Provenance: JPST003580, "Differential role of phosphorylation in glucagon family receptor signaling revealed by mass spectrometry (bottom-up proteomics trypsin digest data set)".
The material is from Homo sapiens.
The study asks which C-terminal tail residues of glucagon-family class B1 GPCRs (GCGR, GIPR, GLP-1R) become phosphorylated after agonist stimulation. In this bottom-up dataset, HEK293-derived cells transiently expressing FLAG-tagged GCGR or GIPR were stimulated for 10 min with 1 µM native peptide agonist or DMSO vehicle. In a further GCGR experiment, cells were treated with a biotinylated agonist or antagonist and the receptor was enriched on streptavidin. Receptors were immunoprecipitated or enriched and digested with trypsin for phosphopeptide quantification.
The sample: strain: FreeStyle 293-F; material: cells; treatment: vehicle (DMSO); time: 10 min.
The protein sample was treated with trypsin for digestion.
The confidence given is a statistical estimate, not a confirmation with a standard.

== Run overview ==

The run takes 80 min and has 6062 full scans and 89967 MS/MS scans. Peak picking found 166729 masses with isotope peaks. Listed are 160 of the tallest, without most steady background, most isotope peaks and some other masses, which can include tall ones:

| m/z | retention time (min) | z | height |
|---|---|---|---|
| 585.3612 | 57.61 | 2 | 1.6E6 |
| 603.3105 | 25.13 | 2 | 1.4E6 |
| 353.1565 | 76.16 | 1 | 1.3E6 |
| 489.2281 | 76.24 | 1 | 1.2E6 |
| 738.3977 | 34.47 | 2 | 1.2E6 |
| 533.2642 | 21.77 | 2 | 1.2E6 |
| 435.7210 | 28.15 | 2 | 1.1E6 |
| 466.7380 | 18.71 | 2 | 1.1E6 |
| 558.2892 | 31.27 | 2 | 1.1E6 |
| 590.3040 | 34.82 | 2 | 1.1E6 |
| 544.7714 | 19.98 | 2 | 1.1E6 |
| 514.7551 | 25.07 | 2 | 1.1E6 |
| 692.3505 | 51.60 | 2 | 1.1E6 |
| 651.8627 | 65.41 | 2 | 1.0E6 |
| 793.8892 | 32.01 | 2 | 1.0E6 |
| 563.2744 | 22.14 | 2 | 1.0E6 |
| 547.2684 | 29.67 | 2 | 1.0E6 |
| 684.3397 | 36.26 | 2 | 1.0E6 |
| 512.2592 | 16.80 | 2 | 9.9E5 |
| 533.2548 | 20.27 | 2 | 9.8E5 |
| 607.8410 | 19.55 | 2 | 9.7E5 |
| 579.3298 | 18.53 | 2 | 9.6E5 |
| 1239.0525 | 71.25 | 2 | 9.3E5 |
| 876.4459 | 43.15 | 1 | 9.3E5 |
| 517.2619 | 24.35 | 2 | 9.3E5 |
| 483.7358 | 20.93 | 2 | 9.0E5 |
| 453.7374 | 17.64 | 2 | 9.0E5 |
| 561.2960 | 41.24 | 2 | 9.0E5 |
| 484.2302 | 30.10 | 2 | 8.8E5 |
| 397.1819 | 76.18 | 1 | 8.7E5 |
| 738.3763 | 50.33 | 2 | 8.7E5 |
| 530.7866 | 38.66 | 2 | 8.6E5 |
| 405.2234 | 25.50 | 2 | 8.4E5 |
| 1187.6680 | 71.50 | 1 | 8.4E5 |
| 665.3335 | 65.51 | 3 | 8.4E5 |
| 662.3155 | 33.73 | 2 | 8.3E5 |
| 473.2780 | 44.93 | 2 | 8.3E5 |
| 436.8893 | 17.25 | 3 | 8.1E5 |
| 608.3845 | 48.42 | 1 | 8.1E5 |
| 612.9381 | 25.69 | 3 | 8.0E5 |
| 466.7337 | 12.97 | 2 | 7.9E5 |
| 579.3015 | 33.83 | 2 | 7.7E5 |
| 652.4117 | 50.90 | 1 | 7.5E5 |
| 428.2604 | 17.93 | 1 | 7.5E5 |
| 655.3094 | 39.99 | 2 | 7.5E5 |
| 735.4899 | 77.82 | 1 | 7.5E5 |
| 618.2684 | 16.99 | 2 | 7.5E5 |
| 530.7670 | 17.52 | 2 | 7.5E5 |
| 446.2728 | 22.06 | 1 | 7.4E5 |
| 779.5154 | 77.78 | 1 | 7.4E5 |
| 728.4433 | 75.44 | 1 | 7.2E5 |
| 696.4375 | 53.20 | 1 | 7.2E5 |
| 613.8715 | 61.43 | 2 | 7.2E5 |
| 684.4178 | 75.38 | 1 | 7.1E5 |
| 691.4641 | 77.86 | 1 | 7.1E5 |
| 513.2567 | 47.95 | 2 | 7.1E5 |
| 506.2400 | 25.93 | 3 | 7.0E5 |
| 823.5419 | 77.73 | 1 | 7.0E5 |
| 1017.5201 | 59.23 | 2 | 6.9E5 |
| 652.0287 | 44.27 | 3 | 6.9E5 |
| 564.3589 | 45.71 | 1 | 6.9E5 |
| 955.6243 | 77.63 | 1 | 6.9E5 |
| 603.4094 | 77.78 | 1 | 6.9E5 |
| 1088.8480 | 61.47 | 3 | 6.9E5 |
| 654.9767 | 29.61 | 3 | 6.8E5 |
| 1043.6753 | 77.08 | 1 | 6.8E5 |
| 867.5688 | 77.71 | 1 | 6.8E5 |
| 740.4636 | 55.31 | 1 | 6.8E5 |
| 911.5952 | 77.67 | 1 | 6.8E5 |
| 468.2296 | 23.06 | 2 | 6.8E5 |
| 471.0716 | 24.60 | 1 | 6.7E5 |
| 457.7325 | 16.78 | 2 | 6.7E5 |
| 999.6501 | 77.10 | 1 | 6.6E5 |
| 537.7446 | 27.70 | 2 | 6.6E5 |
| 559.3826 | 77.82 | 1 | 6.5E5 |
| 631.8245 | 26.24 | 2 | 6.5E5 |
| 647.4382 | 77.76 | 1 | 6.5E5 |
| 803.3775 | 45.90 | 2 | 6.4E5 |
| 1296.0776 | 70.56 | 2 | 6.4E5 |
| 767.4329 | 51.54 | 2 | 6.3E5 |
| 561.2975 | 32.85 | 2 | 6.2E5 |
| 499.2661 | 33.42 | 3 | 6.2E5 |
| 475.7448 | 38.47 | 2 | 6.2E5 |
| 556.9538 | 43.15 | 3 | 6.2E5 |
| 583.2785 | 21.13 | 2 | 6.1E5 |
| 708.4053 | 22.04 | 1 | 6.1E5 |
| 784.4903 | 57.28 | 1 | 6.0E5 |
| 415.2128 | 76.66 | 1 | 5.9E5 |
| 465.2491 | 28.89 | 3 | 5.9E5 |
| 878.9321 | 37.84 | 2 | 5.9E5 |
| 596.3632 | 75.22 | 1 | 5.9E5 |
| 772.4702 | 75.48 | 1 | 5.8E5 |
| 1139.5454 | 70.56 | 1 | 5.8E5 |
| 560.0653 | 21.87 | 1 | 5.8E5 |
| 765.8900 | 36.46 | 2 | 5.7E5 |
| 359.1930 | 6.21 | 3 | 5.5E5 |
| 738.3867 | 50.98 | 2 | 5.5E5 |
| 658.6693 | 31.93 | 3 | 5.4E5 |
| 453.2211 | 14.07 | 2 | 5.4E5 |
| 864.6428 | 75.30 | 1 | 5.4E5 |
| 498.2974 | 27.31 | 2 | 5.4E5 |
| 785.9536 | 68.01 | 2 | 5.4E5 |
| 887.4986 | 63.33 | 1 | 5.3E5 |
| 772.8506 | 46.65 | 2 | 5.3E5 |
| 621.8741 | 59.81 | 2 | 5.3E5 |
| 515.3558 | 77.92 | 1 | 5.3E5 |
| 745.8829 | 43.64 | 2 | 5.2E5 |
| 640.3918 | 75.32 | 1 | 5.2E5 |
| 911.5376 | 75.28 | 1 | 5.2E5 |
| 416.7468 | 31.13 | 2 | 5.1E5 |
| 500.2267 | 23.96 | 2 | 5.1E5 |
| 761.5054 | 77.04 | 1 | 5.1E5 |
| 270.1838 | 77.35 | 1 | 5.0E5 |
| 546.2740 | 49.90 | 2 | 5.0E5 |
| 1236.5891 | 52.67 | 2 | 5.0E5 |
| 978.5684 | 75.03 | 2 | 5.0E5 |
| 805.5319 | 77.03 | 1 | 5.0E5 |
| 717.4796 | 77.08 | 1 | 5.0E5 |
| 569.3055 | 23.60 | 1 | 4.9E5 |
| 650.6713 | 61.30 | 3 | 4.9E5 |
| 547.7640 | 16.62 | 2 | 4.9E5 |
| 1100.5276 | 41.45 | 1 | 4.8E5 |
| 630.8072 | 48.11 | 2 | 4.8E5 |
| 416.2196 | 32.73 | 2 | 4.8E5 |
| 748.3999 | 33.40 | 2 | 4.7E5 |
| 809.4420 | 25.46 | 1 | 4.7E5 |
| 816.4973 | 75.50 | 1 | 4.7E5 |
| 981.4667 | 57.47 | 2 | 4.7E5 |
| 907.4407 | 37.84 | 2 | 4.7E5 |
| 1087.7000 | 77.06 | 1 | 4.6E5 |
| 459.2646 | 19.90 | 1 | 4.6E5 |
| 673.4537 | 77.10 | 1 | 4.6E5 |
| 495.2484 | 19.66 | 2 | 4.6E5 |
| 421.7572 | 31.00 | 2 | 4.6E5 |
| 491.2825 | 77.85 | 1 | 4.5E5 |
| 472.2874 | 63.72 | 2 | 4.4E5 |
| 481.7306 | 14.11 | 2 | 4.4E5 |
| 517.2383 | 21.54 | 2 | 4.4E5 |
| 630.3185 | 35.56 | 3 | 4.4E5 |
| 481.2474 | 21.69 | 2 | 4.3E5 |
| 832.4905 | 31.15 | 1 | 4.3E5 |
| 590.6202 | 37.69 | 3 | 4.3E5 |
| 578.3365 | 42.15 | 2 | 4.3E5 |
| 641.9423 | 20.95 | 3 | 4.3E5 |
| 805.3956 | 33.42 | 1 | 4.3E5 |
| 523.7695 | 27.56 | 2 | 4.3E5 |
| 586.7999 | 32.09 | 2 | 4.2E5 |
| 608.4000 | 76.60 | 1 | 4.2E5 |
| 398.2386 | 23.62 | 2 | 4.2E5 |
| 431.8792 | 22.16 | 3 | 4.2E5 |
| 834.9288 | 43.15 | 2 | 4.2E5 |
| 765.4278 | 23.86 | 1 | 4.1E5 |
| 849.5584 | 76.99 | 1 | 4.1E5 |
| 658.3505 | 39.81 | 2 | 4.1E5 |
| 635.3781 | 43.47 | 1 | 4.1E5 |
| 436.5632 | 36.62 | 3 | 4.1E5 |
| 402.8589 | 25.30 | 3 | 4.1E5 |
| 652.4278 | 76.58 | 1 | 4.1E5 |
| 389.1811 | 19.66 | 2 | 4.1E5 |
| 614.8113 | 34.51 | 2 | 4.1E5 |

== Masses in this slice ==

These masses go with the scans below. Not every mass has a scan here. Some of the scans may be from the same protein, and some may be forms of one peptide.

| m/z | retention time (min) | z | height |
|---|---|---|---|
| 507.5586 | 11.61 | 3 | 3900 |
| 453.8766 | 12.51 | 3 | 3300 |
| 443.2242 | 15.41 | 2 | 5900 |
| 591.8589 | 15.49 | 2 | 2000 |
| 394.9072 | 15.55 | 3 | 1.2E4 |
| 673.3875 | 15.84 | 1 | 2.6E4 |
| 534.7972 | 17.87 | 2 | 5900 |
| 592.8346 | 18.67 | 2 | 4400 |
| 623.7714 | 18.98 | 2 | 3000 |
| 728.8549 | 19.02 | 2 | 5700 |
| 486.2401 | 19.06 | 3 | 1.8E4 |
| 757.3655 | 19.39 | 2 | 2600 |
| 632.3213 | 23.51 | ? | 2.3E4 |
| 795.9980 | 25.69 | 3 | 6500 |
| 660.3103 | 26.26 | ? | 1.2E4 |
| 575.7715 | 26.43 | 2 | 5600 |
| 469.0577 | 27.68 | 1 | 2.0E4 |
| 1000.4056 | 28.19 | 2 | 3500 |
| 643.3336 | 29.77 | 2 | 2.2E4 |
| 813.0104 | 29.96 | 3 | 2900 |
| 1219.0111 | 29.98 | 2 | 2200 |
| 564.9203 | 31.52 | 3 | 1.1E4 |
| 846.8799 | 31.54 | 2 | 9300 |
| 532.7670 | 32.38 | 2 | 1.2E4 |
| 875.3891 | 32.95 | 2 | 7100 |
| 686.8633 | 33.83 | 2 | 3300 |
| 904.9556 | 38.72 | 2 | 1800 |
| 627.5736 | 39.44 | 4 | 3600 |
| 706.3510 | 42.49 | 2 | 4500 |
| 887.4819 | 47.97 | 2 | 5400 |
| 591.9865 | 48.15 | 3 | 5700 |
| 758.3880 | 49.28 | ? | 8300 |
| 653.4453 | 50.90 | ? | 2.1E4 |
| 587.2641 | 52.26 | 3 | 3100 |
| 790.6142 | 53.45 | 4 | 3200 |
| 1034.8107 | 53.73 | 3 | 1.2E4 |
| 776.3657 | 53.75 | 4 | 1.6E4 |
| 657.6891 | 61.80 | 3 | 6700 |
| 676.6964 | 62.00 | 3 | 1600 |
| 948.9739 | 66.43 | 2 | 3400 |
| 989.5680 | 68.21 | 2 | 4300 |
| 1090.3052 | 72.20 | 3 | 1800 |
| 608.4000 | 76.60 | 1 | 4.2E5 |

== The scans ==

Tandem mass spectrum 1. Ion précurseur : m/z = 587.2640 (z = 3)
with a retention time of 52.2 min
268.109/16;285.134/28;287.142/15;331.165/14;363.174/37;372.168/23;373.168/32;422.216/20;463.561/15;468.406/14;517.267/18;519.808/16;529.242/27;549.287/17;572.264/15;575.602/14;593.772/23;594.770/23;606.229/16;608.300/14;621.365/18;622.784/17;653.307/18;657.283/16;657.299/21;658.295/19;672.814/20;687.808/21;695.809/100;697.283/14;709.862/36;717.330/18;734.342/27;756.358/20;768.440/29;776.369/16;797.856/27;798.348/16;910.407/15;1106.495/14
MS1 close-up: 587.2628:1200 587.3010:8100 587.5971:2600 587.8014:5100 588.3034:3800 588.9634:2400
Fragment ions: 285.134 is b2 +FH, 372.168 is b3 +S, 734.342 is b6 +PQH, 529.242 is b9^2 +PPE, 593.772 is b10^2 +E, 695.809 is b12^2 +FG, 797.856 is b14^2 +FG, 798.348 is y14-NH3^2, 658.295 is b11-H2O^2, 657.283 is int. PPEEFG
Match: FHSPQHPPEEFGFGF
Reliability: high
Next best: nothing close
Protein: HCLS1-associated protein X-1 (HAX1, O00165)

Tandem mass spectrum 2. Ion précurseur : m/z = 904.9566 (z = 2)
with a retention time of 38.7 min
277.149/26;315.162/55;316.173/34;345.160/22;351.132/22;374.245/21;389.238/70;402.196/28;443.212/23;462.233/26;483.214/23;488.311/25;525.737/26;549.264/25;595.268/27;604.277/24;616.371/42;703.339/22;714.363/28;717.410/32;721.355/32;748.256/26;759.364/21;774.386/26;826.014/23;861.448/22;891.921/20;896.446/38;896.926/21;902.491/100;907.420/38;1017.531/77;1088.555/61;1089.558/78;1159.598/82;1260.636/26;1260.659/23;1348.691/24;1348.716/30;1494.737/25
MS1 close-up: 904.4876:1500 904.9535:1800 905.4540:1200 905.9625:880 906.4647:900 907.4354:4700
Fragment ions: 389.238 is y3 +EIK, 488.311 is y4 +V, 616.371 is y5 +Q, 717.410 is y6 +T, 902.491 is y8 +GQ, 1017.531 is y9 +D, 1088.555 is y10 +A, 1159.598 is y11 +A, 1260.636 is y12 +T, 1494.737 is y14 +FS, 861.448 is y16^2 +QV, 315.162 is b3 +SQV, 462.233 is b4 +F, 549.264 is b5 +S, 721.355 is b7 +TA, 907.420 is b9 +AD, 703.339 is b7-H2O, 774.386 is b8-H2O, 896.446 is precursor-NH3^2, 1089.558 is y10 iso1
Match: SQVFSTAADGQTQVEIK
Reliability: high
Next best: nothing close
Protein: Stress-70 protein, mitochondrial (HSPA9, P38646)

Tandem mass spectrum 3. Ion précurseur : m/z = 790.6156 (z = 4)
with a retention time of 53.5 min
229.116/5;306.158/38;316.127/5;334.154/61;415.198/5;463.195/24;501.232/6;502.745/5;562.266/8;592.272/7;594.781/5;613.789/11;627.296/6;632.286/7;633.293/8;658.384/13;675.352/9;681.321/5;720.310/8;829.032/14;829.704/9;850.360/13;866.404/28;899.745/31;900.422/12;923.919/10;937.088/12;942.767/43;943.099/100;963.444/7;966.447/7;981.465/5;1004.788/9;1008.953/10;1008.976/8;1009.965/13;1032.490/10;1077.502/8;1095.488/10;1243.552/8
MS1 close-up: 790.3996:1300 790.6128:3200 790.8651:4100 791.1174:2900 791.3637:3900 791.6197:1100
Fragment ions: 658.384 is y5, 1032.490 is y9, 613.789 is y10^2 +H[+57.0215], 866.404 is y15^2, 923.919 is y16^2 +D, 1008.976 is y18^2 +GI, 1077.502 is y19^2 +H, 829.032 is y22^3 +SDE, 899.745 is y24^3 +VI, 942.767 is y25^3 +E, 1004.788 is y26^3 +W, 334.154 is b2 +FW, 463.195 is b3 +E, 562.266 is b4 +V, 675.352 is b5 +I, 306.158 is a2, 229.116 is int. EV, 316.127 is int. WE, 415.198 is int. WEV, 943.099 is y25^3 iso1
Match: FWEVISDEHGIDPTGSYH[+57.0215]GDSDLQLER
Reliability: very low
Next best: nothing close
Protein: Tubulin beta-2B chain (TUBB2B, Q9BVA1) (or a close relative), if the peptide is right

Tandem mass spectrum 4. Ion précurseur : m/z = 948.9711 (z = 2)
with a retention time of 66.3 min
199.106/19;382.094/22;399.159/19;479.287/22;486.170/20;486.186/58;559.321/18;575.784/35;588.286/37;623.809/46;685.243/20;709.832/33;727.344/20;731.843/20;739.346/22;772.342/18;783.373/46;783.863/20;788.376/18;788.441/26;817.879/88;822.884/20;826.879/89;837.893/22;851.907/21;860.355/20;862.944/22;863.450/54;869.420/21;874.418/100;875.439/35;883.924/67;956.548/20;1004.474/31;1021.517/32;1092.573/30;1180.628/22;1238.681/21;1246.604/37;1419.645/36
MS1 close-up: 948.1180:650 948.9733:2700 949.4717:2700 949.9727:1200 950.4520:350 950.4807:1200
Fragment ions: 479.287 is y4, 862.944 is y16^2, 399.159 is b4, 486.186 is b5 +S, 739.346 is b7 +PR, 1004.474 is b10 +PPA, 709.832 is b14^2, 783.373 is b15^2 +F, 826.879 is b16^2 +S, 875.439 is y8-H2O, 817.879 is b16-H2O^2, 874.418 is b17-H2O^2
Match: GDPESPRPPALDDAFSIL
Reliability: medium
Next best: nothing close
Protein: HCLS1-associated protein X-1 (HAX1, O00165), if the peptide is right

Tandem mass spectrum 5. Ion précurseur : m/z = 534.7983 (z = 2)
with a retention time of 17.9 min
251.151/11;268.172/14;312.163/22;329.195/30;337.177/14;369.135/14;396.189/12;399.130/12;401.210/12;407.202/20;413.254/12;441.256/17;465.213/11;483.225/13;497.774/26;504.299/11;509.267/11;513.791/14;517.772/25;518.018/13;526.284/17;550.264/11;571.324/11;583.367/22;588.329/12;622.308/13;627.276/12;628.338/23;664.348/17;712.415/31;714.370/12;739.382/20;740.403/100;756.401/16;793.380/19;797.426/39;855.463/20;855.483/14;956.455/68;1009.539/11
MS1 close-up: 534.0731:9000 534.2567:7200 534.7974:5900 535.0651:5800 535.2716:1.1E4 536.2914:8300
Fragment ions: 329.195 is y3 +GPR, 571.324 is y5 +LE, 628.338 is y6 +G, 756.401 is y7 +Q, 855.463 is y8 +V, 441.256 is b3 +[+57.0215]-RVQ, 740.403 is b6 +GLE, 797.426 is b7 +G, 312.163 is y3-NH3, 739.382 is y7-NH3, 526.284 is precursor-NH3^2
Match: [+57.0215]-RVQGLEGPR
Reliability: fairly high
Next best: nothing close
Protein: Nestin (NES, P48681)

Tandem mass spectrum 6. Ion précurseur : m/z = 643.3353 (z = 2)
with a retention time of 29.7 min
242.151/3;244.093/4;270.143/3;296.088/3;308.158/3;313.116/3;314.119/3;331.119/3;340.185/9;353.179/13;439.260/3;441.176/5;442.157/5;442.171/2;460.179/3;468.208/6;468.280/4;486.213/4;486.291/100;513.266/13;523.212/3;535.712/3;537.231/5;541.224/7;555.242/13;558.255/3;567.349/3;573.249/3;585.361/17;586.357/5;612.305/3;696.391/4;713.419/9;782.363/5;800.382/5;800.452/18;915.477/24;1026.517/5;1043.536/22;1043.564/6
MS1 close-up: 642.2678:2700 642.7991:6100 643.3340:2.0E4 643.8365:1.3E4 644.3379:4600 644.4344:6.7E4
Fragment ions: 486.291 is y4, 585.361 is y5 +V, 713.419 is y6 +Q, 800.452 is y7 +S, 915.477 is y8 +D, 1043.536 is y9 +Q, 573.249 is b5, 800.382 is b7 +QV, 468.280 is y4-H2O, 567.349 is y5-H2O, 696.391 is y6-NH3, 1026.517 is y9-NH3, 513.266 is y9-H2O^2, 353.179 is b3-H2O, 468.208 is b4-H2O, 555.242 is b5-H2O, 782.363 is b7-H2O, 242.151 is int. IQ, 244.093 is int. QD, 340.185 is int. PLE
Match: EIQDSQVPLEK
Reliability: high
Next best: nothing close
Protein: Nestin (NES, P48681)

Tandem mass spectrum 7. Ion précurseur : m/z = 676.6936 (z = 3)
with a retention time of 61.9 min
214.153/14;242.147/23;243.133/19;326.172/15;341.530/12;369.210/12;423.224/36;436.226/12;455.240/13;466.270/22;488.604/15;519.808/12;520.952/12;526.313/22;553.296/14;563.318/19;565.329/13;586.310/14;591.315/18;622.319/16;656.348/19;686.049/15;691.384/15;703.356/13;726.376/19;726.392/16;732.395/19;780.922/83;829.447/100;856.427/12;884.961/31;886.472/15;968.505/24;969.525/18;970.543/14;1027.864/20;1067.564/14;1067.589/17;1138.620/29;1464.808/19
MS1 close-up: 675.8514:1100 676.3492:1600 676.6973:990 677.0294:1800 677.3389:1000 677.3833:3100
Fragment ions: 526.313 is y4, 726.392 is y6 +AE, 968.505 is y8 +IE, 1067.589 is y9 +V, 1138.620 is y10 +A, 732.395 is y13^2 +PLD, 780.922 is y14^2 +P, 829.447 is y15^2 +P, 242.147 is b2 +[+57.0215]-AI, 884.961 is y16-H2O^2, 214.153 is a2, 243.133 is int. IE, 326.172 is int. PLD, 423.224 is int. PPLD, 591.315 is int. PPPLDA
Match: [+57.0215]-AIEPPPLDAVIEAEHTLR
Reliability: medium
Next best: nothing close
Protein: ATP-dependent RNA helicase A (DHX9, Q08211), if the peptide is right

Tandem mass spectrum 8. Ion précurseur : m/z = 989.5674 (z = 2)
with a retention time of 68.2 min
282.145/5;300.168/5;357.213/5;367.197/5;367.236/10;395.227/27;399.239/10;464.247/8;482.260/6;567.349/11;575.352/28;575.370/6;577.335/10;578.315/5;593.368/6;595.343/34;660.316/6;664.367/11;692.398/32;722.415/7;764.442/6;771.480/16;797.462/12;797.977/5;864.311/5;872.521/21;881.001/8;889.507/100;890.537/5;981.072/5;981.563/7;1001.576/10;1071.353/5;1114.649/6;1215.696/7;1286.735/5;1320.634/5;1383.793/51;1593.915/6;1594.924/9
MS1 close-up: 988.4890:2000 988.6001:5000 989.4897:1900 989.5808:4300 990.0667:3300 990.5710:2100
Fragment ions: 575.352 is y5, 771.480 is y7 +PV, 872.521 is y8 +T, 1001.576 is y9 +E, 1114.649 is y10 +L, 1215.696 is y11 +T, 1286.735 is y12 +A, 1383.793 is y13 +P, 1593.915 is y15 +PL, 797.462 is y15^2, 889.507 is y17^2 +PS, 482.260 is b5, 595.343 is b6 +L, 692.398 is b7 +P, 881.001 is y17-NH3^2, 367.197 is b4-H2O, 464.247 is b5-H2O, 577.335 is b6-H2O, 567.349 is a6, 282.145 is int. PSP, 395.227 is int. LPSP, 593.368 is int. PLPATL, 1594.924 is y15 iso1
Match: SLPSPLPATLETPVPAFLK
Reliability: high
Next best: nothing close
Protein: Nestin (NES, P48681)

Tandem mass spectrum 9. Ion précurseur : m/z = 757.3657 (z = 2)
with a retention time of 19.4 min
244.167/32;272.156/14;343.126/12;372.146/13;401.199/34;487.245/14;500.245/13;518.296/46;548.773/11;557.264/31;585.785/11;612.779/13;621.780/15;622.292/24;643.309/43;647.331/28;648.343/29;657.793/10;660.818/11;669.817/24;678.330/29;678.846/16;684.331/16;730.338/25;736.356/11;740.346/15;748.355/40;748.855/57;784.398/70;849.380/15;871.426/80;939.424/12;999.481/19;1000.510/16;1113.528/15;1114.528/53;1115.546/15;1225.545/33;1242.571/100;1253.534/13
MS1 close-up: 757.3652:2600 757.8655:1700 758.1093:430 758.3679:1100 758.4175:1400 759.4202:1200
Fragment ions: 518.296 is y4, 647.331 is y5 +E, 784.398 is y6 +H, 871.426 is y7 +S, 999.481 is y8 +Q, 500.245 is y8^2, 1113.528 is y9 +N, 557.264 is y9^2, 1242.571 is y10 +E, 621.780 is y10^2, 678.330 is y11^2 +L, 272.156 is b2 +[+57.0215]-TL, 401.199 is b3 +E, 643.309 is b5 +NQ, 730.338 is b6 +S, 1225.545 is y10-NH3, 612.779 is y10-H2O^2, 669.817 is y11-NH3^2, 849.380 is b7-H2O, 244.167 is a2, 748.355 is precursor-H2O^2, 748.855 is precursor-NH3^2
Match: [+57.0215]-TLENQSHETLER
Reliability: fairly high
Next best: nothing close
Protein: Nestin (NES, P48681)

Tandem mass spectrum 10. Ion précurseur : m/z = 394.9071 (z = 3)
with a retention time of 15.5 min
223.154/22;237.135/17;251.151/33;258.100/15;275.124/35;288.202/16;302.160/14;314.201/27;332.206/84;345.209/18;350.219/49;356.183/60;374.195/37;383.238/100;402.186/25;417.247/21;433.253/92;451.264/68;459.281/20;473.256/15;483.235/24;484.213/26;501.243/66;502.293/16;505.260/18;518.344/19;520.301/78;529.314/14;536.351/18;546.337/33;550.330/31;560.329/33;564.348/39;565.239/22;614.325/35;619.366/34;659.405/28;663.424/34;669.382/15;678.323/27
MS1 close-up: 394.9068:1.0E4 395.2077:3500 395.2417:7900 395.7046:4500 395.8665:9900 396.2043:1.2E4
Fragment ions: 383.238 is y3 +HVK, 520.301 is y4 +H, 619.366 is y5 +V, 417.247 is y7^2 +TI, 251.151 is b2 +HI, 350.219 is b3 +V, 451.264 is b4 +T, 564.348 is b5 +I, 663.424 is b6 +V, 332.206 is b3-H2O, 433.253 is b4-H2O, 546.337 is b5-H2O, 223.154 is a2, 536.351 is a5, 237.135 is int. VH, 275.124 is int. HH, 374.195 is int. VHH
Match: HIVTIVHHVK
Reliability: high
Next best: nothing close
Protein: Thyroid hormone receptor-associated protein 3 (THRAP3, Q9Y2W1)

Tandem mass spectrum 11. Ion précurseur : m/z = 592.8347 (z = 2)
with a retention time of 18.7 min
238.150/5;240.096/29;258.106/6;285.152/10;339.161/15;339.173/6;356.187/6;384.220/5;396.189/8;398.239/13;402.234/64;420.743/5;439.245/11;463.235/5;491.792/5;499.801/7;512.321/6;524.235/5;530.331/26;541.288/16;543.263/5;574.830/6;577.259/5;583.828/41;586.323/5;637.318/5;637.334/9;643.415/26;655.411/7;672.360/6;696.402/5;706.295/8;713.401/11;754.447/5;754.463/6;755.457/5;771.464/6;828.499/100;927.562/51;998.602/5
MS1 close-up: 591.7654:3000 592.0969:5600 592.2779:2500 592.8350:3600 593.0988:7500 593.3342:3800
Fragment ions: 402.234 is y4, 530.331 is y5 +K, 643.415 is y6 +L, 771.464 is y7 +Q, 828.499 is y8 +G, 927.562 is y9 +V, 998.602 is y10 +A, 499.801 is y10^2, 258.106 is b2 +E[+57.0215]A, 384.220 is y4-H2O, 512.321 is y5-H2O, 754.447 is y7-NH3, 240.096 is b2-H2O, 339.161 is b3-H2O, 396.189 is b4-H2O, 637.334 is b6-H2O, 583.828 is precursor-H2O^2, 398.239 is int. VGQL
Match: E[+57.0215]AVGQLKPTGK
Reliability: low
Next best: [+57.0215]-EAVGQLKPTGK [very low]
Same sequence; the site is what is uncertain.
Protein: Nestin (NES, P48681)

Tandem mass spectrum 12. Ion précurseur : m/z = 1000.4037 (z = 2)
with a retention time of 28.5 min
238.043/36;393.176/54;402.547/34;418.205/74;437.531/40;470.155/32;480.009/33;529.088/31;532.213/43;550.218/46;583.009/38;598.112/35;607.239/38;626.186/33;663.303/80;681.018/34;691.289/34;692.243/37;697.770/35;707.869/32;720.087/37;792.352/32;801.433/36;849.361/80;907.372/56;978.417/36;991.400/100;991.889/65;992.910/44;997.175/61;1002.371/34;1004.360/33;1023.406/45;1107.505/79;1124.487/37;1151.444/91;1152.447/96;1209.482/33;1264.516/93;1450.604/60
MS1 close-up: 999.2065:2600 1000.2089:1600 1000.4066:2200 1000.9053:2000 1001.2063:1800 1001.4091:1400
Fragment ions: 418.205 is y3 +ENR, 663.303 is y6 +SGT, 792.352 is y7 +E, 907.372 is y8 +D, 1151.444 is y10 +ED, 1264.516 is y11 +I, 1450.604 is y13 +GE, 550.218 is b5, 607.239 is b6 +G, 849.361 is b8 +EI, 978.417 is b9 +E, 532.213 is b5-H2O, 991.400 is precursor-H2O^2, 991.889 is precursor-NH3^2, 1152.447 is y10 iso1
Match: FSGEEGEIEDDESGTENR
Reliability: high
Next best: nothing close
Protein: Thyroid hormone receptor-associated protein 3 (THRAP3, Q9Y2W1)

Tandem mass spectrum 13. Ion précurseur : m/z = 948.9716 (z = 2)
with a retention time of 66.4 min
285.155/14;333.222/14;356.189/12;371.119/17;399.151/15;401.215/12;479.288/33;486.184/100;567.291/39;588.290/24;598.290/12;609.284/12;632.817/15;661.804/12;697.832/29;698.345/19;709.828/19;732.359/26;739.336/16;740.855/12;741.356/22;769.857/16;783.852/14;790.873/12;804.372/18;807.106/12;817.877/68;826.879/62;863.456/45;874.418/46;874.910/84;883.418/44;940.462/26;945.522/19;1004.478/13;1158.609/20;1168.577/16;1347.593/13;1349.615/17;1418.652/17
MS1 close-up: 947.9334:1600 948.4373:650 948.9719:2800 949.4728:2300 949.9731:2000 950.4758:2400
Fragment ions: 479.288 is y4, 1158.609 is y11, 399.151 is b4, 486.184 is b5 +S, 739.336 is b7 +PR, 1004.478 is b10 +PPA, 1347.593 is b13 +LDD, 1418.652 is b14 +A, 709.828 is b14^2, 826.879 is b16^2 +FS, 883.418 is b17^2 +I, 817.877 is b16-H2O^2, 874.418 is b17-H2O^2, 874.910 is b17-NH3^2, 940.462 is precursor-NH3^2, 567.291 is int. PESPR, 609.284 is int. PPALDD
Match: GDPESPRPPALDDAFSIL
Reliability: fairly high
Next best: nothing close
Protein: HCLS1-associated protein X-1 (HAX1, O00165)

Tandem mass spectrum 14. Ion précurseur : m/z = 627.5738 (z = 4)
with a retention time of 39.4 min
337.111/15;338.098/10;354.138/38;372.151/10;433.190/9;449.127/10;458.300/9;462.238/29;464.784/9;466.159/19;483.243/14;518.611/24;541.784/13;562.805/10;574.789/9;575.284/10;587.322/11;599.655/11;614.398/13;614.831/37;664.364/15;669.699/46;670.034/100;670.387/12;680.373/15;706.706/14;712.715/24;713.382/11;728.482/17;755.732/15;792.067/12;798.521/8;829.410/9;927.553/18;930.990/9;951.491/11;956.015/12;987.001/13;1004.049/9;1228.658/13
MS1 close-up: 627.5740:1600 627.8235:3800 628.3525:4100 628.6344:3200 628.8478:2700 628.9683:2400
Fragment ions: 458.300 is y4, 614.398 is y5 +R, 798.521 is y7 +AL, 1228.658 is y11, 614.831 is y11^2, 664.364 is y12^2 +V, 518.611 is y14^3 +PE, 599.655 is y16^3 +RS, 1004.049 is y18^2 +PL, 669.699 is y18^3, 712.715 is y19^3 +E, 372.151 is b3 +ENQ, 354.138 is b3-H2O, 680.373 is int. PLRSPE, 670.034 is y18^3 iso1
Match: ENQEPLRSPEVGDEEALRPLTK
Reliability: fairly high
Next best: nothing close
Protein: Nestin (NES, P48681)

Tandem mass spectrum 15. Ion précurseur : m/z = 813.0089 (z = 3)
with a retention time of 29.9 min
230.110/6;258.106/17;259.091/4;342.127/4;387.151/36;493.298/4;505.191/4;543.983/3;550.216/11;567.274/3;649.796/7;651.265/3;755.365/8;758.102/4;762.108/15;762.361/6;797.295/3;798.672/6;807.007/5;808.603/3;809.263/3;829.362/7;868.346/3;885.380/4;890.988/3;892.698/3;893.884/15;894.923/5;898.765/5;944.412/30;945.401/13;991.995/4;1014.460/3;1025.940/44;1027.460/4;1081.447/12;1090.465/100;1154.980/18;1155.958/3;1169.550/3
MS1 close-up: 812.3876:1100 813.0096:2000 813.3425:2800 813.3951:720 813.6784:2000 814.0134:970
Fragment ions: 567.274 is y5, 755.365 is y7 +ST, 1169.550 is y10 +REE, 649.796 is y11^2 +E, 829.362 is y14^2 +ETE, 893.884 is y15^2 +E, 944.412 is y16^2 +T, 1025.940 is y17^2 +Y, 1090.465 is y18^2 +E, 1154.980 is y19^2 +E, 258.106 is b2 +[+57.0215]-AE, 387.151 is b3 +E, 550.216 is b4 +Y, 651.265 is b5 +T, 885.380 is y15-NH3^2, 1081.447 is y18-H2O^2, 230.110 is a2, 807.007 is precursor-H2O^3, 259.091 is int. EE
Match: [+57.0215]-AEEYTEETEEREESTTGFDK
Reliability: fairly high
Next best: nothing close
Protein: Thyroid hormone receptor-associated protein 3 (THRAP3, Q9Y2W1)

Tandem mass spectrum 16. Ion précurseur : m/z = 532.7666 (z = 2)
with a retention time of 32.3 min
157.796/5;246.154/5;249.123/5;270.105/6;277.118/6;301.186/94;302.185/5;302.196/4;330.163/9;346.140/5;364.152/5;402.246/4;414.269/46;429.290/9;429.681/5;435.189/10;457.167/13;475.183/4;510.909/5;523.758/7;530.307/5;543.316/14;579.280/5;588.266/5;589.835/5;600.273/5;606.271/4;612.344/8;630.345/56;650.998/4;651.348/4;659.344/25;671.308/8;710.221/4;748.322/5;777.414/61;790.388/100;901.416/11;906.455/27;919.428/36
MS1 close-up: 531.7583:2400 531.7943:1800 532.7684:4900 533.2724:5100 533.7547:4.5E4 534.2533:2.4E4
Fragment ions: 301.186 is y3 +PGK, 414.269 is y4 +L, 543.316 is y5 +E, 630.345 is y6 +S, 777.414 is y7 +F, 906.455 is y8 +E, 435.189 is b4, 612.344 is y6-H2O, 270.105 is b3-H2O, 523.758 is precursor-H2O^2, 249.123 is int. EF-CO, 277.118 is int. EF, 330.163 is int. SEL, 346.140 is int. EFS-H2O, 364.152 is int. EFS
Match: GTEFSELPGK
Reliability: high
Next best: nothing close
Protein: Nestin (NES, P48681)

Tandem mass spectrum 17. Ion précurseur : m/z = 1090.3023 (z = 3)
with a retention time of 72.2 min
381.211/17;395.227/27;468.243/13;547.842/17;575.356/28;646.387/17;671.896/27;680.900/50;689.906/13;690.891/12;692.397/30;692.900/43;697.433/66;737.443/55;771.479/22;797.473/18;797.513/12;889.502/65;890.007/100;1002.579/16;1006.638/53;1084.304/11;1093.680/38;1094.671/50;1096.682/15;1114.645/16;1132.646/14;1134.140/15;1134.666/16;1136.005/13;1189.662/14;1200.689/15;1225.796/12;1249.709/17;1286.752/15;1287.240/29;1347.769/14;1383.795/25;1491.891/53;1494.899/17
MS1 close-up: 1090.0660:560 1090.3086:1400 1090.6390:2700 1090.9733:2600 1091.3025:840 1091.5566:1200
Fragment ions: 575.356 is y5, 771.479 is y7 +PV, 1114.645 is y10 +LET, 1286.752 is y12 +AT, 1383.795 is y13 +P, 692.397 is y13^2, 797.473 is y15^2 +PL, 889.502 is y17^2 +PS, 697.433 is b6, 1006.638 is b9 +PVL, 1093.680 is b10 +S, 646.387 is b12^2 +PT, 689.906 is b13^2 +S, 1491.891 is b14 +L, 1134.666 is b22^2, 1249.709 is b24^2 +ET, 1347.769 is b26^2 +PV, 680.900 is b13-H2O^2, 737.443 is b14-H2O^2, 1084.304 is precursor-H2O^3, 395.227 is int. LPSP, 692.900 is y13^2 iso1, 890.007 is y17^2 iso1
Match: [+57.0215]-RLGSLLPVLSPTSLPSPLPATLETPVPAFLK
Reliability: very low
Next best: nothing close
Protein: Nestin (NES, P48681), if the peptide is right

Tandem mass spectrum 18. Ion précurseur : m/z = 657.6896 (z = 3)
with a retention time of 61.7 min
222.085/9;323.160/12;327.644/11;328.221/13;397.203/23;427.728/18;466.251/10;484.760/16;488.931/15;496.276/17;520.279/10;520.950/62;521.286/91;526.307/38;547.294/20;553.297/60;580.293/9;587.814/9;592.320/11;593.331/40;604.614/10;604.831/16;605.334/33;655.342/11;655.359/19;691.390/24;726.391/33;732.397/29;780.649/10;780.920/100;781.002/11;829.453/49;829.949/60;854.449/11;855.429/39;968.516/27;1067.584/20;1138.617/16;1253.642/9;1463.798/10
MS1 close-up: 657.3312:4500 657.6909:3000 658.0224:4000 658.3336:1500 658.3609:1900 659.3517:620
Fragment ions: 526.307 is y4, 655.359 is y5 +E, 726.391 is y6 +A, 855.429 is y7 +E, 968.516 is y8 +I, 484.760 is y8^2, 1067.584 is y9 +V, 1138.617 is y10 +A, 1253.642 is y11 +D, 1463.798 is y13 +PL, 732.397 is y13^2, 780.920 is y14^2 +P, 829.453 is y15^2 +P, 605.334 is b6, 496.276 is int. PLDAV, 520.279 is int. PPPLD, 593.331 is int. PPLDAV, 829.949 is y15^2 iso1
Match: AIEPPPLDAVIEAEHTLR
Reliability: high
Next best: nothing close
Protein: ATP-dependent RNA helicase A (DHX9, Q08211)

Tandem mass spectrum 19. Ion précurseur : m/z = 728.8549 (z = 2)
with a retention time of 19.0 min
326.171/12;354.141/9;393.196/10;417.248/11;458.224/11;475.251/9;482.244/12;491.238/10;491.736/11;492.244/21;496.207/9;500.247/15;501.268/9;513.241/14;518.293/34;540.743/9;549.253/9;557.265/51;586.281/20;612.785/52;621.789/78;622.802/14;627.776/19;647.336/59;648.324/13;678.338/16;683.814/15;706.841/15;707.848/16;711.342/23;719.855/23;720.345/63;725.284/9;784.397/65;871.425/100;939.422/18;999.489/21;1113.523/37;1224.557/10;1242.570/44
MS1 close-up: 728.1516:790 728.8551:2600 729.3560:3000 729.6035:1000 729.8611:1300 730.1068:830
Against scan 9, this peptide measures about 57.02 Da lighter. The peaks in common include scan 9's y7, y8, y8^2, y9, y9^2, y10, y10^2 and y11^2. Moved by the same mass: that scan's b5 to 586.281.
Fragment ions: 417.248 is y3 +LER, 518.293 is y4 +T, 647.336 is y5 +E, 784.397 is y6 +H, 871.425 is y7 +S, 999.489 is y8 +Q, 500.247 is y8^2, 1113.523 is y9 +N, 557.265 is y9^2, 1242.570 is y10 +E, 621.789 is y10^2, 678.338 is y11^2 +L, 458.224 is b4, 586.281 is b5 +Q, 939.422 is b8 +SHE, 501.268 is y4-NH3, 491.238 is y8-H2O^2, 491.736 is y8-NH3^2, 1224.557 is y10-H2O, 612.785 is y10-H2O^2, 326.171 is b3-H2O, 719.855 is precursor-H2O^2, 720.345 is precursor-NH3^2, 354.141 is int. SHE
Match: TLENQSHETLER
Reliability: high
Next best: nothing close
Protein: Nestin (NES, P48681)

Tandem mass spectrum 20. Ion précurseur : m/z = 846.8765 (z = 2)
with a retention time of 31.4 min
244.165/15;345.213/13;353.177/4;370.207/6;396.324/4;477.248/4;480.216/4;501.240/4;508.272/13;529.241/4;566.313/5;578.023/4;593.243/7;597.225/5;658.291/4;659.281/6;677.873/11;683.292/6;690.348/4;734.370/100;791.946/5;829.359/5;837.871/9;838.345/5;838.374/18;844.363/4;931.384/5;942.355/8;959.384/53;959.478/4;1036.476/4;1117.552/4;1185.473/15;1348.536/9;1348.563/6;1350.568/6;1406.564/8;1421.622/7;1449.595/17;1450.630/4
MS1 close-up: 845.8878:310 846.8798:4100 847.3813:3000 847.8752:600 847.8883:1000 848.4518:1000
Fragment ions: 244.165 is y2 +PK, 345.213 is y3 +T, 508.272 is y4 +Y, 734.370 is y6 +PE, 529.241 is b4, 658.291 is b5 +E, 844.363 is b6 +W, 959.384 is b7 +D, 1185.473 is b9 +PE, 593.243 is b9^2, 1348.536 is b10 +Y, 1449.595 is b11 +T, 942.355 is b7-NH3, 501.240 is a4, 931.384 is a7, 837.871 is precursor-H2O^2, 838.374 is precursor-NH3^2
Match: NREEEWDPEYTPK
Reliability: high
Next best: nothing close
Protein: Thyroid hormone receptor-associated protein 3 (THRAP3, Q9Y2W1)

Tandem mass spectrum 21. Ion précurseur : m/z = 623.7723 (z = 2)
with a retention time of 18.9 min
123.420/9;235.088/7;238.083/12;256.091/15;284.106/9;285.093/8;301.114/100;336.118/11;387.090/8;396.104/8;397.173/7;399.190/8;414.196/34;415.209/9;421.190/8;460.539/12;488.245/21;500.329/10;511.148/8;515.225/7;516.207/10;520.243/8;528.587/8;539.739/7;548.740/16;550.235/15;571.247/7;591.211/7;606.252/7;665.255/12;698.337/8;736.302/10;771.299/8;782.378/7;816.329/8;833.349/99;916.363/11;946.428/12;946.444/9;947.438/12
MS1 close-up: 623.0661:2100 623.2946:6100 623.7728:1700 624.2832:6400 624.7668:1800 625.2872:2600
Fragment ions: 421.190 is y3 +C[+57.0215]NK, 550.235 is y4 +E, 665.255 is y5 +D, 736.302 is y6 +A, 833.349 is y7 +P, 946.428 is y8 +L, 301.114 is b2 +[+57.0215]-DQ, 414.196 is b3 +L, 816.329 is y7-NH3, 397.173 is b3-NH3, 947.438 is y8 iso1
Match: [+57.0215]-DQLPADEC[+57.0215]NK
Reliability: medium
Next best: nothing close
Protein: Stress-70 protein, mitochondrial (HSPA9, P38646), if the peptide is right

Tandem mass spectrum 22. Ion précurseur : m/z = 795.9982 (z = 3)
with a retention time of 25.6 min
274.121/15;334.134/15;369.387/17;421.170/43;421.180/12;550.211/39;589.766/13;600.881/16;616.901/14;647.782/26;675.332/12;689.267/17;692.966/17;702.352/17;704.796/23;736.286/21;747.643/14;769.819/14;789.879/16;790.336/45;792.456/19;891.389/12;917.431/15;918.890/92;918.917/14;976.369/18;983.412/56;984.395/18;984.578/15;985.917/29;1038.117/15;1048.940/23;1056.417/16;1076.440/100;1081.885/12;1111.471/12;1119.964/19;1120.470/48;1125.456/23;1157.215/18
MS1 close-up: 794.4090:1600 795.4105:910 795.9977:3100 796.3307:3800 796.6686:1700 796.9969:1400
Fragment ions: 675.332 is y5, 589.766 is y10^2, 704.796 is y12^2 +DD, 918.890 is y16^2, 983.412 is y17^2 +E, 1076.440 is y19^2 +GE, 1119.964 is y20^2 +S, 421.170 is b4, 550.211 is b5 +E, 736.286 is b7 +GE, 274.121 is b3-H2O, 1120.470 is y20^2 iso1
Match: FSGEEGEIEDDESGTENREEK
Reliability: fairly high
Next best: nothing close
Protein: Thyroid hormone receptor-associated protein 3 (THRAP3, Q9Y2W1)

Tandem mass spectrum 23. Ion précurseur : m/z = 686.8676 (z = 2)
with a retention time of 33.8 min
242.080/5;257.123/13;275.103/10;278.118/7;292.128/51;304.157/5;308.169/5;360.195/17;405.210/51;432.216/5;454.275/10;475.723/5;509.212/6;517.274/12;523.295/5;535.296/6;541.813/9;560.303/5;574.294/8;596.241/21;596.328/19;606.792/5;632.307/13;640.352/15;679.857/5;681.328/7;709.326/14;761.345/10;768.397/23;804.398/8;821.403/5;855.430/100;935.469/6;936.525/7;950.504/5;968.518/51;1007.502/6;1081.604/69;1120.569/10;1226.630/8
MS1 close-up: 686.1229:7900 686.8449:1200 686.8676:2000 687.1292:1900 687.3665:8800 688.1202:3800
Fragment ions: no ion series assigned
Match: no peptide assigned

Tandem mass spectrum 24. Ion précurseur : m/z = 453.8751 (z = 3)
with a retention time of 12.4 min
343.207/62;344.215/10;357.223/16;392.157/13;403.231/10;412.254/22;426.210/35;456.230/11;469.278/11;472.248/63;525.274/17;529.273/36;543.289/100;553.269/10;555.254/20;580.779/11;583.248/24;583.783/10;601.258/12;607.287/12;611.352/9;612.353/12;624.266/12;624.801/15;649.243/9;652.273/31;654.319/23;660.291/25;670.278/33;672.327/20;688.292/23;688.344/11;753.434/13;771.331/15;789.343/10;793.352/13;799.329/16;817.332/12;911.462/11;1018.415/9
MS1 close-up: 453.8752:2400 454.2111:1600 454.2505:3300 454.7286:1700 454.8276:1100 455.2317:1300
Fragment ions: 343.207 is y3 +APR, 472.248 is y4 +E, 543.289 is y5 +A, 672.327 is y6 +E, 601.258 is b5, 688.292 is b6 +S, 817.332 is b7 +E, 525.274 is y5-H2O, 654.319 is y6-H2O, 607.287 is y11-NH3^2, 583.248 is b5-H2O, 670.278 is b6-H2O, 799.329 is b7-H2O, 660.291 is a6
Match: EGREESEAEAPR
Reliability: fairly high
Next best: nothing close
Protein: Nestin (NES, P48681)

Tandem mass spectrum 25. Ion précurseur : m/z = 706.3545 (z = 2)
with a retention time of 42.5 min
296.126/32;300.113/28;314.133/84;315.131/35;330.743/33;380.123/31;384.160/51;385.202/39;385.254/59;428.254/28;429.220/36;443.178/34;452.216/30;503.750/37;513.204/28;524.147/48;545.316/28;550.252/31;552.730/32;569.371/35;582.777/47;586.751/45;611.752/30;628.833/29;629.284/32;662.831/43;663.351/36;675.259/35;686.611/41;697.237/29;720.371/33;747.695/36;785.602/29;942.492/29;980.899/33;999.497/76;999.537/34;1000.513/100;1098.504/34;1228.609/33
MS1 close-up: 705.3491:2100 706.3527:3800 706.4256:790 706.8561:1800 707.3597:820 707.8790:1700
Fragment ions: 385.254 is y3 +RPL, 569.371 is y5 +AL, 942.492 is y8 +DEE, 999.497 is y9 +G, 662.831 is y12^2 +PEV, 314.133 is b3 +SPE, 296.126 is b3-H2O, 452.216 is b5-H2O
Match: SPEVGDEEALRPL
Reliability: high
Next best: nothing close
Protein: Nestin (NES, P48681)

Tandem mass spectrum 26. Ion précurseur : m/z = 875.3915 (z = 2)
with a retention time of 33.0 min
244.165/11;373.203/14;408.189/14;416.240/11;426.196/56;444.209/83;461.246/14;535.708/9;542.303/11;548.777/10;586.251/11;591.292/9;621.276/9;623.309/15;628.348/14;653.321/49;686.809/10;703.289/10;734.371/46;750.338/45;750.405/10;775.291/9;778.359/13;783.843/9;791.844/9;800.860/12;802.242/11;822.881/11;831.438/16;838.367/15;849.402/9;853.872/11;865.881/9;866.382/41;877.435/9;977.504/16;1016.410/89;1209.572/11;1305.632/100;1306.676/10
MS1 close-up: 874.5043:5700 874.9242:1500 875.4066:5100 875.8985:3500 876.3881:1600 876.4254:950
Fragment ions: 244.165 is y2 +PK, 734.371 is y6, 849.402 is y7 +D, 586.251 is b4, 1016.410 is b7 +EWD, 703.289 is b10^2 +PEY, 866.382 is precursor-H2O^2
Match: [+57.0215]-NREEEWDPEYTPK
Reliability: very low
Next best: NRE[+57.0215]EEWDPEYTPK [very low]; NREE[+57.0215]EWDPEYTPK [very low]
Same sequence; the site is what is uncertain.
Protein: Thyroid hormone receptor-associated protein 3 (THRAP3, Q9Y2W1), if the peptide is right

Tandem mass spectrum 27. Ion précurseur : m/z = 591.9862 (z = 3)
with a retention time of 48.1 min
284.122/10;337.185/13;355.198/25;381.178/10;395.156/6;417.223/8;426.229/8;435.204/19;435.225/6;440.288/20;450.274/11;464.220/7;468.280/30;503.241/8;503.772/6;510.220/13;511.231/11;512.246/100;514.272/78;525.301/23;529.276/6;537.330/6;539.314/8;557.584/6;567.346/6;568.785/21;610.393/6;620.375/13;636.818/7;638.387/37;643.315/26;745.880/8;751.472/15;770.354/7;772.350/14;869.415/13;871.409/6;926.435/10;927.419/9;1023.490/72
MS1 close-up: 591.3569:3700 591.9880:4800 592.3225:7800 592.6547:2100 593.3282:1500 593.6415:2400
Fragment ions: 417.223 is y4, 514.272 is y5 +P, 643.315 is y6 +E, 772.350 is y7 +E, 869.415 is y8 +P, 435.204 is y8^2, 926.435 is y9 +G, 1023.490 is y10 +P, 512.246 is y10^2, 568.785 is y11^2 +L, 745.880 is y15^2, 539.314 is b6, 638.387 is b7 +V, 751.472 is b8 +L, 503.241 is y10-H2O^2, 620.375 is b7-H2O, 610.393 is a7, 284.122 is int. GPE, 355.198 is int. PASV, 381.178 is int. PGPE, 468.280 is int. PASVL, 510.220 is int. PGPEE
Match: VAIPASVLPGPEEPGGQR
Reliability: high
Next best: nothing close
Protein: Nestin (NES, P48681)

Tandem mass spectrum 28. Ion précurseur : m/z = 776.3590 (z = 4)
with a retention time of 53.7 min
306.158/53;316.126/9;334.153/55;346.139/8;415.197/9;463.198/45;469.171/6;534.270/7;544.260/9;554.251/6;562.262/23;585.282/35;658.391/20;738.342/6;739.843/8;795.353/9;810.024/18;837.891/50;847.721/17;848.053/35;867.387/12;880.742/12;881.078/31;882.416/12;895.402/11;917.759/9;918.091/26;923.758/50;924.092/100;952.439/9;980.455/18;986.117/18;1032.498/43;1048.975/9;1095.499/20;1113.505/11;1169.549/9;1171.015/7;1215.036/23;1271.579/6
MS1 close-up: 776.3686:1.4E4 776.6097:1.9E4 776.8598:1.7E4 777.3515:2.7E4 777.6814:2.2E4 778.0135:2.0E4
Fragment ions: 658.391 is y5, 1032.498 is y9, 1169.549 is y10 +H, 585.282 is y10^2, 837.891 is y15^2, 895.402 is y16^2 +D, 980.455 is y18^2 +GI, 1048.975 is y19^2 +H, 1113.505 is y20^2 +E, 1171.015 is y21^2 +D, 810.024 is y22^3 +S, 847.721 is y23^3 +I, 880.742 is y24^3 +V, 923.758 is y25^3 +E, 334.153 is b2 +FW, 463.198 is b3 +E, 562.262 is b4 +V, 544.260 is b4-H2O, 306.158 is a2, 534.270 is a4, 316.126 is int. WE, 415.197 is int. WEV, 848.053 is y23^3 iso1, 881.078 is y24^3 iso1, 924.092 is y25^3 iso1
Match: FWEVISDEHGIDPTGSYHGDSDLQLER
Reliability: high
Next best: nothing close
Protein: Tubulin beta-2B chain (TUBB2B, Q9BVA1) (or a close relative)

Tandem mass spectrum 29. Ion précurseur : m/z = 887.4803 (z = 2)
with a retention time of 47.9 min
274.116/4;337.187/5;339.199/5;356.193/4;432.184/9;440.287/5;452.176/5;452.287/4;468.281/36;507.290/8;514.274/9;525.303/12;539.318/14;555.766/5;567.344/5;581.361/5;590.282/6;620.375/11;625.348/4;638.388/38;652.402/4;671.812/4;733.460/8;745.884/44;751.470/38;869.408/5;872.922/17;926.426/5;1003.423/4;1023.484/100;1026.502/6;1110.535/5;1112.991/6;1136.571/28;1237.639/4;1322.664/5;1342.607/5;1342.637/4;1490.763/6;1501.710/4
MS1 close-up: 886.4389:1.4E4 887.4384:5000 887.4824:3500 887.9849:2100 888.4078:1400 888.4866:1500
Same neutral mass as scan 27, in a different charge state and at about the same time. Recurring here: that scan's b6, b7, b8, y5, y8, y9, y10 and y15^2.
Fragment ions: 514.274 is y5, 869.408 is y8 +PEE, 926.426 is y9 +G, 1023.484 is y10 +P, 1136.571 is y11 +L, 1322.664 is y13 +SV, 1490.763 is y15 +PA, 745.884 is y15^2, 452.287 is b5, 539.318 is b6 +S, 638.388 is b7 +V, 751.470 is b8 +L, 620.375 is b7-H2O, 733.460 is b8-H2O, 468.281 is int. PASVL
Match: VAIPASVLPGPEEPGGQR
Reliability: fairly high
Next best: nothing close
Protein: Nestin (NES, P48681)

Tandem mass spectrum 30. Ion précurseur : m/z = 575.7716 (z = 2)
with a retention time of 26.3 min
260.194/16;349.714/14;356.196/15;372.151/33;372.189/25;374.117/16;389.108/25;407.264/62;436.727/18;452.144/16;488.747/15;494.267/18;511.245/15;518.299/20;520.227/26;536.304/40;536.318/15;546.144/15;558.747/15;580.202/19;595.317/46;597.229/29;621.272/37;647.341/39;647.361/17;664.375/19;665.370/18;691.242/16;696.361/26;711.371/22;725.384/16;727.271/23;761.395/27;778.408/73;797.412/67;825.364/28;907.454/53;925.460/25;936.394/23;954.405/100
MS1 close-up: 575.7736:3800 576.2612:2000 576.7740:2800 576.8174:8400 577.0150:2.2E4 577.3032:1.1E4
Fragment ions: 260.194 is y2 +LK, 407.264 is y3 +F, 536.304 is y4 +E, 664.375 is y5 +Q, 778.408 is y6 +N, 907.454 is y7 +E, 511.245 is y8^2 +N, 518.299 is y4-H2O, 647.341 is y5-NH3, 761.395 is y6-NH3, 597.229 is b5-H2O, 372.151 is int. ENQ
Match: ENENQEFLK
Reliability: high
Next best: nothing close
Protein: Nestin (NES, P48681)

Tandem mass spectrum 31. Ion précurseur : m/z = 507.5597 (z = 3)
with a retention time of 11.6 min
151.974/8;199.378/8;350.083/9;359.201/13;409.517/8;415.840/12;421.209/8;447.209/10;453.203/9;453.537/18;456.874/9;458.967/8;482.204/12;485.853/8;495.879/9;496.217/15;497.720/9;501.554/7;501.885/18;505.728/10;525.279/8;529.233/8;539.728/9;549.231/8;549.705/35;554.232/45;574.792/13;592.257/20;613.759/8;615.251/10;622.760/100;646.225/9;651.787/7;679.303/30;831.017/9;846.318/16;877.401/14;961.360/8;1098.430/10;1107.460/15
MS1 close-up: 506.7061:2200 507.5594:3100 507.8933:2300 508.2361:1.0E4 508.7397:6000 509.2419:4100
Fragment ions: 592.257 is y6, 877.401 is y8 +RE, 1107.460 is y10 +DD, 554.232 is y10^2, 622.760 is y11^2 +H, 679.303 is y12^2 +L, 453.203 is y12^3, 613.759 is y11-H2O^2, 549.231 is b9-H2O^2, 501.554 is precursor-H2O^3, 501.885 is precursor-NH3^3
Match: YLHDDREGEGSDK
Reliability: high
Next best: nothing close
Protein: Thyroid hormone receptor-associated protein 3 (THRAP3, Q9Y2W1)

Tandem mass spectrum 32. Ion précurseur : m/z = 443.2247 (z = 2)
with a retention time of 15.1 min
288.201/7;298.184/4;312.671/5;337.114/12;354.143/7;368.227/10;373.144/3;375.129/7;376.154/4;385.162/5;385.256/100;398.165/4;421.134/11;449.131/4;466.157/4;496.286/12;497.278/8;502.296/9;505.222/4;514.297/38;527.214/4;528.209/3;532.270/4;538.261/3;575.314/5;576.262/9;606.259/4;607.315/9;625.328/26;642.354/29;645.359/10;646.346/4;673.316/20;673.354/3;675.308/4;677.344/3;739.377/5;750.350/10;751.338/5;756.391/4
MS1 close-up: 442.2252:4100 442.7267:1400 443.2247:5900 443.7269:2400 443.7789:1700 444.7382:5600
Fragment ions: 288.201 is y2 +LR, 385.256 is y3 +P, 514.297 is y4 +E, 642.354 is y5 +Q, 756.391 is y6 +N, 368.227 is y3-NH3, 496.286 is y4-H2O, 625.328 is y5-NH3, 312.671 is y5-H2O^2, 739.377 is y6-NH3, 354.143 is b3-H2O
Match: ENQEPLR
Reliability: high
Next best: nothing close
Protein: Nestin (NES, P48681)

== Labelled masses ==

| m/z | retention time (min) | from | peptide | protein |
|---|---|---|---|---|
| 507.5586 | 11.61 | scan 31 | YLHDDREGEGSDK | THRAP3 |
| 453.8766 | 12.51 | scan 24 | EGREESEAEAPR | NES |
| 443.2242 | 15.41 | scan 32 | ENQEPLR | NES |
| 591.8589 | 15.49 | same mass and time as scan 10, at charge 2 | HIVTIVHHVK | THRAP3 |
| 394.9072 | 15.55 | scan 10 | HIVTIVHHVK | THRAP3 |
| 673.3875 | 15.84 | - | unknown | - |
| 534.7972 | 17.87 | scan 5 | [+57.0215]-RVQGLEGPR | NES |
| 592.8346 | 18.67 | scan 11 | E[+57.0215]AVGQLKPTGK (site uncertain) | NES |
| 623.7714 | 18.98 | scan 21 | [+57.0215]-DQLPADEC[+57.0215]NK (uncertain) | HSPA9, if the peptide is right |
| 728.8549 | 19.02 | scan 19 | TLENQSHETLER | NES |
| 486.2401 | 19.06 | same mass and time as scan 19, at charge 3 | TLENQSHETLER | NES |
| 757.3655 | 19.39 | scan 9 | [+57.0215]-TLENQSHETLER | NES |
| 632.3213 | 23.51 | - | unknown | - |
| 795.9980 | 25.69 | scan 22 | FSGEEGEIEDDESGTENREEK | THRAP3 |
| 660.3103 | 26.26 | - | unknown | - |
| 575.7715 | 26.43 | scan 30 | ENENQEFLK | NES |
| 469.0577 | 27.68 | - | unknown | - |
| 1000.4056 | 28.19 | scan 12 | FSGEEGEIEDDESGTENR | THRAP3 |
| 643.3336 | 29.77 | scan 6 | EIQDSQVPLEK | NES |
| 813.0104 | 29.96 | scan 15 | [+57.0215]-AEEYTEETEEREESTTGFDK | THRAP3 |
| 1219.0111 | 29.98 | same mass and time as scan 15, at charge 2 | [+57.0215]-AEEYTEETEEREESTTGFDK | THRAP3 |
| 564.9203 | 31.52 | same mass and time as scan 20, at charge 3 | NREEEWDPEYTPK | THRAP3 |
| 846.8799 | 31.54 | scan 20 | NREEEWDPEYTPK | THRAP3 |
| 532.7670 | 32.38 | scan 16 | GTEFSELPGK | NES |
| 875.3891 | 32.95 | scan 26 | [+57.0215]-NREEEWDPEYTPK (only a guess) | THRAP3, if the peptide is right |
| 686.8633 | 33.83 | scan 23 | unknown | - |
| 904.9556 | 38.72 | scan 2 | SQVFSTAADGQTQVEIK | HSPA9 |
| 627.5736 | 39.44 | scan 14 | ENQEPLRSPEVGDEEALRPLTK | NES |
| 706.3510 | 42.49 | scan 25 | SPEVGDEEALRPL | NES |
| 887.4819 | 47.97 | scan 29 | VAIPASVLPGPEEPGGQR | NES |
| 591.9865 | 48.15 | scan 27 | VAIPASVLPGPEEPGGQR | NES |
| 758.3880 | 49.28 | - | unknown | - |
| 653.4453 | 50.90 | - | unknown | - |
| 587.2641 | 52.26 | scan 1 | FHSPQHPPEEFGFGF | HAX1 |
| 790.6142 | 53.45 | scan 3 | FWEVISDEHGIDPTGSYH[+57.0215]GDSDLQLER (only a guess) | TUBB2B (or a close relative), if the peptide is right |
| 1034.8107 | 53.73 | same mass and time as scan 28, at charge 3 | FWEVISDEHGIDPTGSYHGDSDLQLER | TUBB2B (or a close relative) |
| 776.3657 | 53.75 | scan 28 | FWEVISDEHGIDPTGSYHGDSDLQLER | TUBB2B (or a close relative) |
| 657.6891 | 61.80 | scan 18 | AIEPPPLDAVIEAEHTLR | DHX9 |
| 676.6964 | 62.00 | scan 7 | [+57.0215]-AIEPPPLDAVIEAEHTLR (uncertain) | DHX9, if the peptide is right |
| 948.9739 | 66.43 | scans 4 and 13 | GDPESPRPPALDDAFSIL | HAX1 |
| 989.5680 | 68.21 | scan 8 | SLPSPLPATLETPVPAFLK | NES |
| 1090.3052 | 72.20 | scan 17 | [+57.0215]-RLGSLLPVLSPTSLPSPLPATLETPVPAFLK (only a guess) | NES, if the peptide is right |
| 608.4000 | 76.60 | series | probably a PEG-type polymer or detergent, one of a series with steps of C2H4O | - |

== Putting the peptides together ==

- Scans 1 and 13: 2 peptides of HCLS1-associated protein X-1 (HAX1, O00165). These scans cover residues 51-65 and 251-268 of its 279 residues. Scan 4 may belong here too.
- Scans 5, 6, 8, 9, 11, 14, 16, 19, 24, 25, 27, 29, 30 and 32: 12 peptides of Nestin (NES, P48681). These scans cover residues 355-373, 434-451, 533-543, 559-570, 609-619, 673-694, 800-808, 1133-1141, 1151-1160 and 1170-1181 of its 1621 residues. Scan 17 may belong here too.
- Scans 10, 12, 15, 20, 22 and 31: 6 peptides of Thyroid hormone receptor-associated protein 3 (THRAP3, Q9Y2W1). These scans cover residues 630-639, 792-811, 864-876, 881-893 and 927-947 of its 955 residues. Scan 26 may belong here too.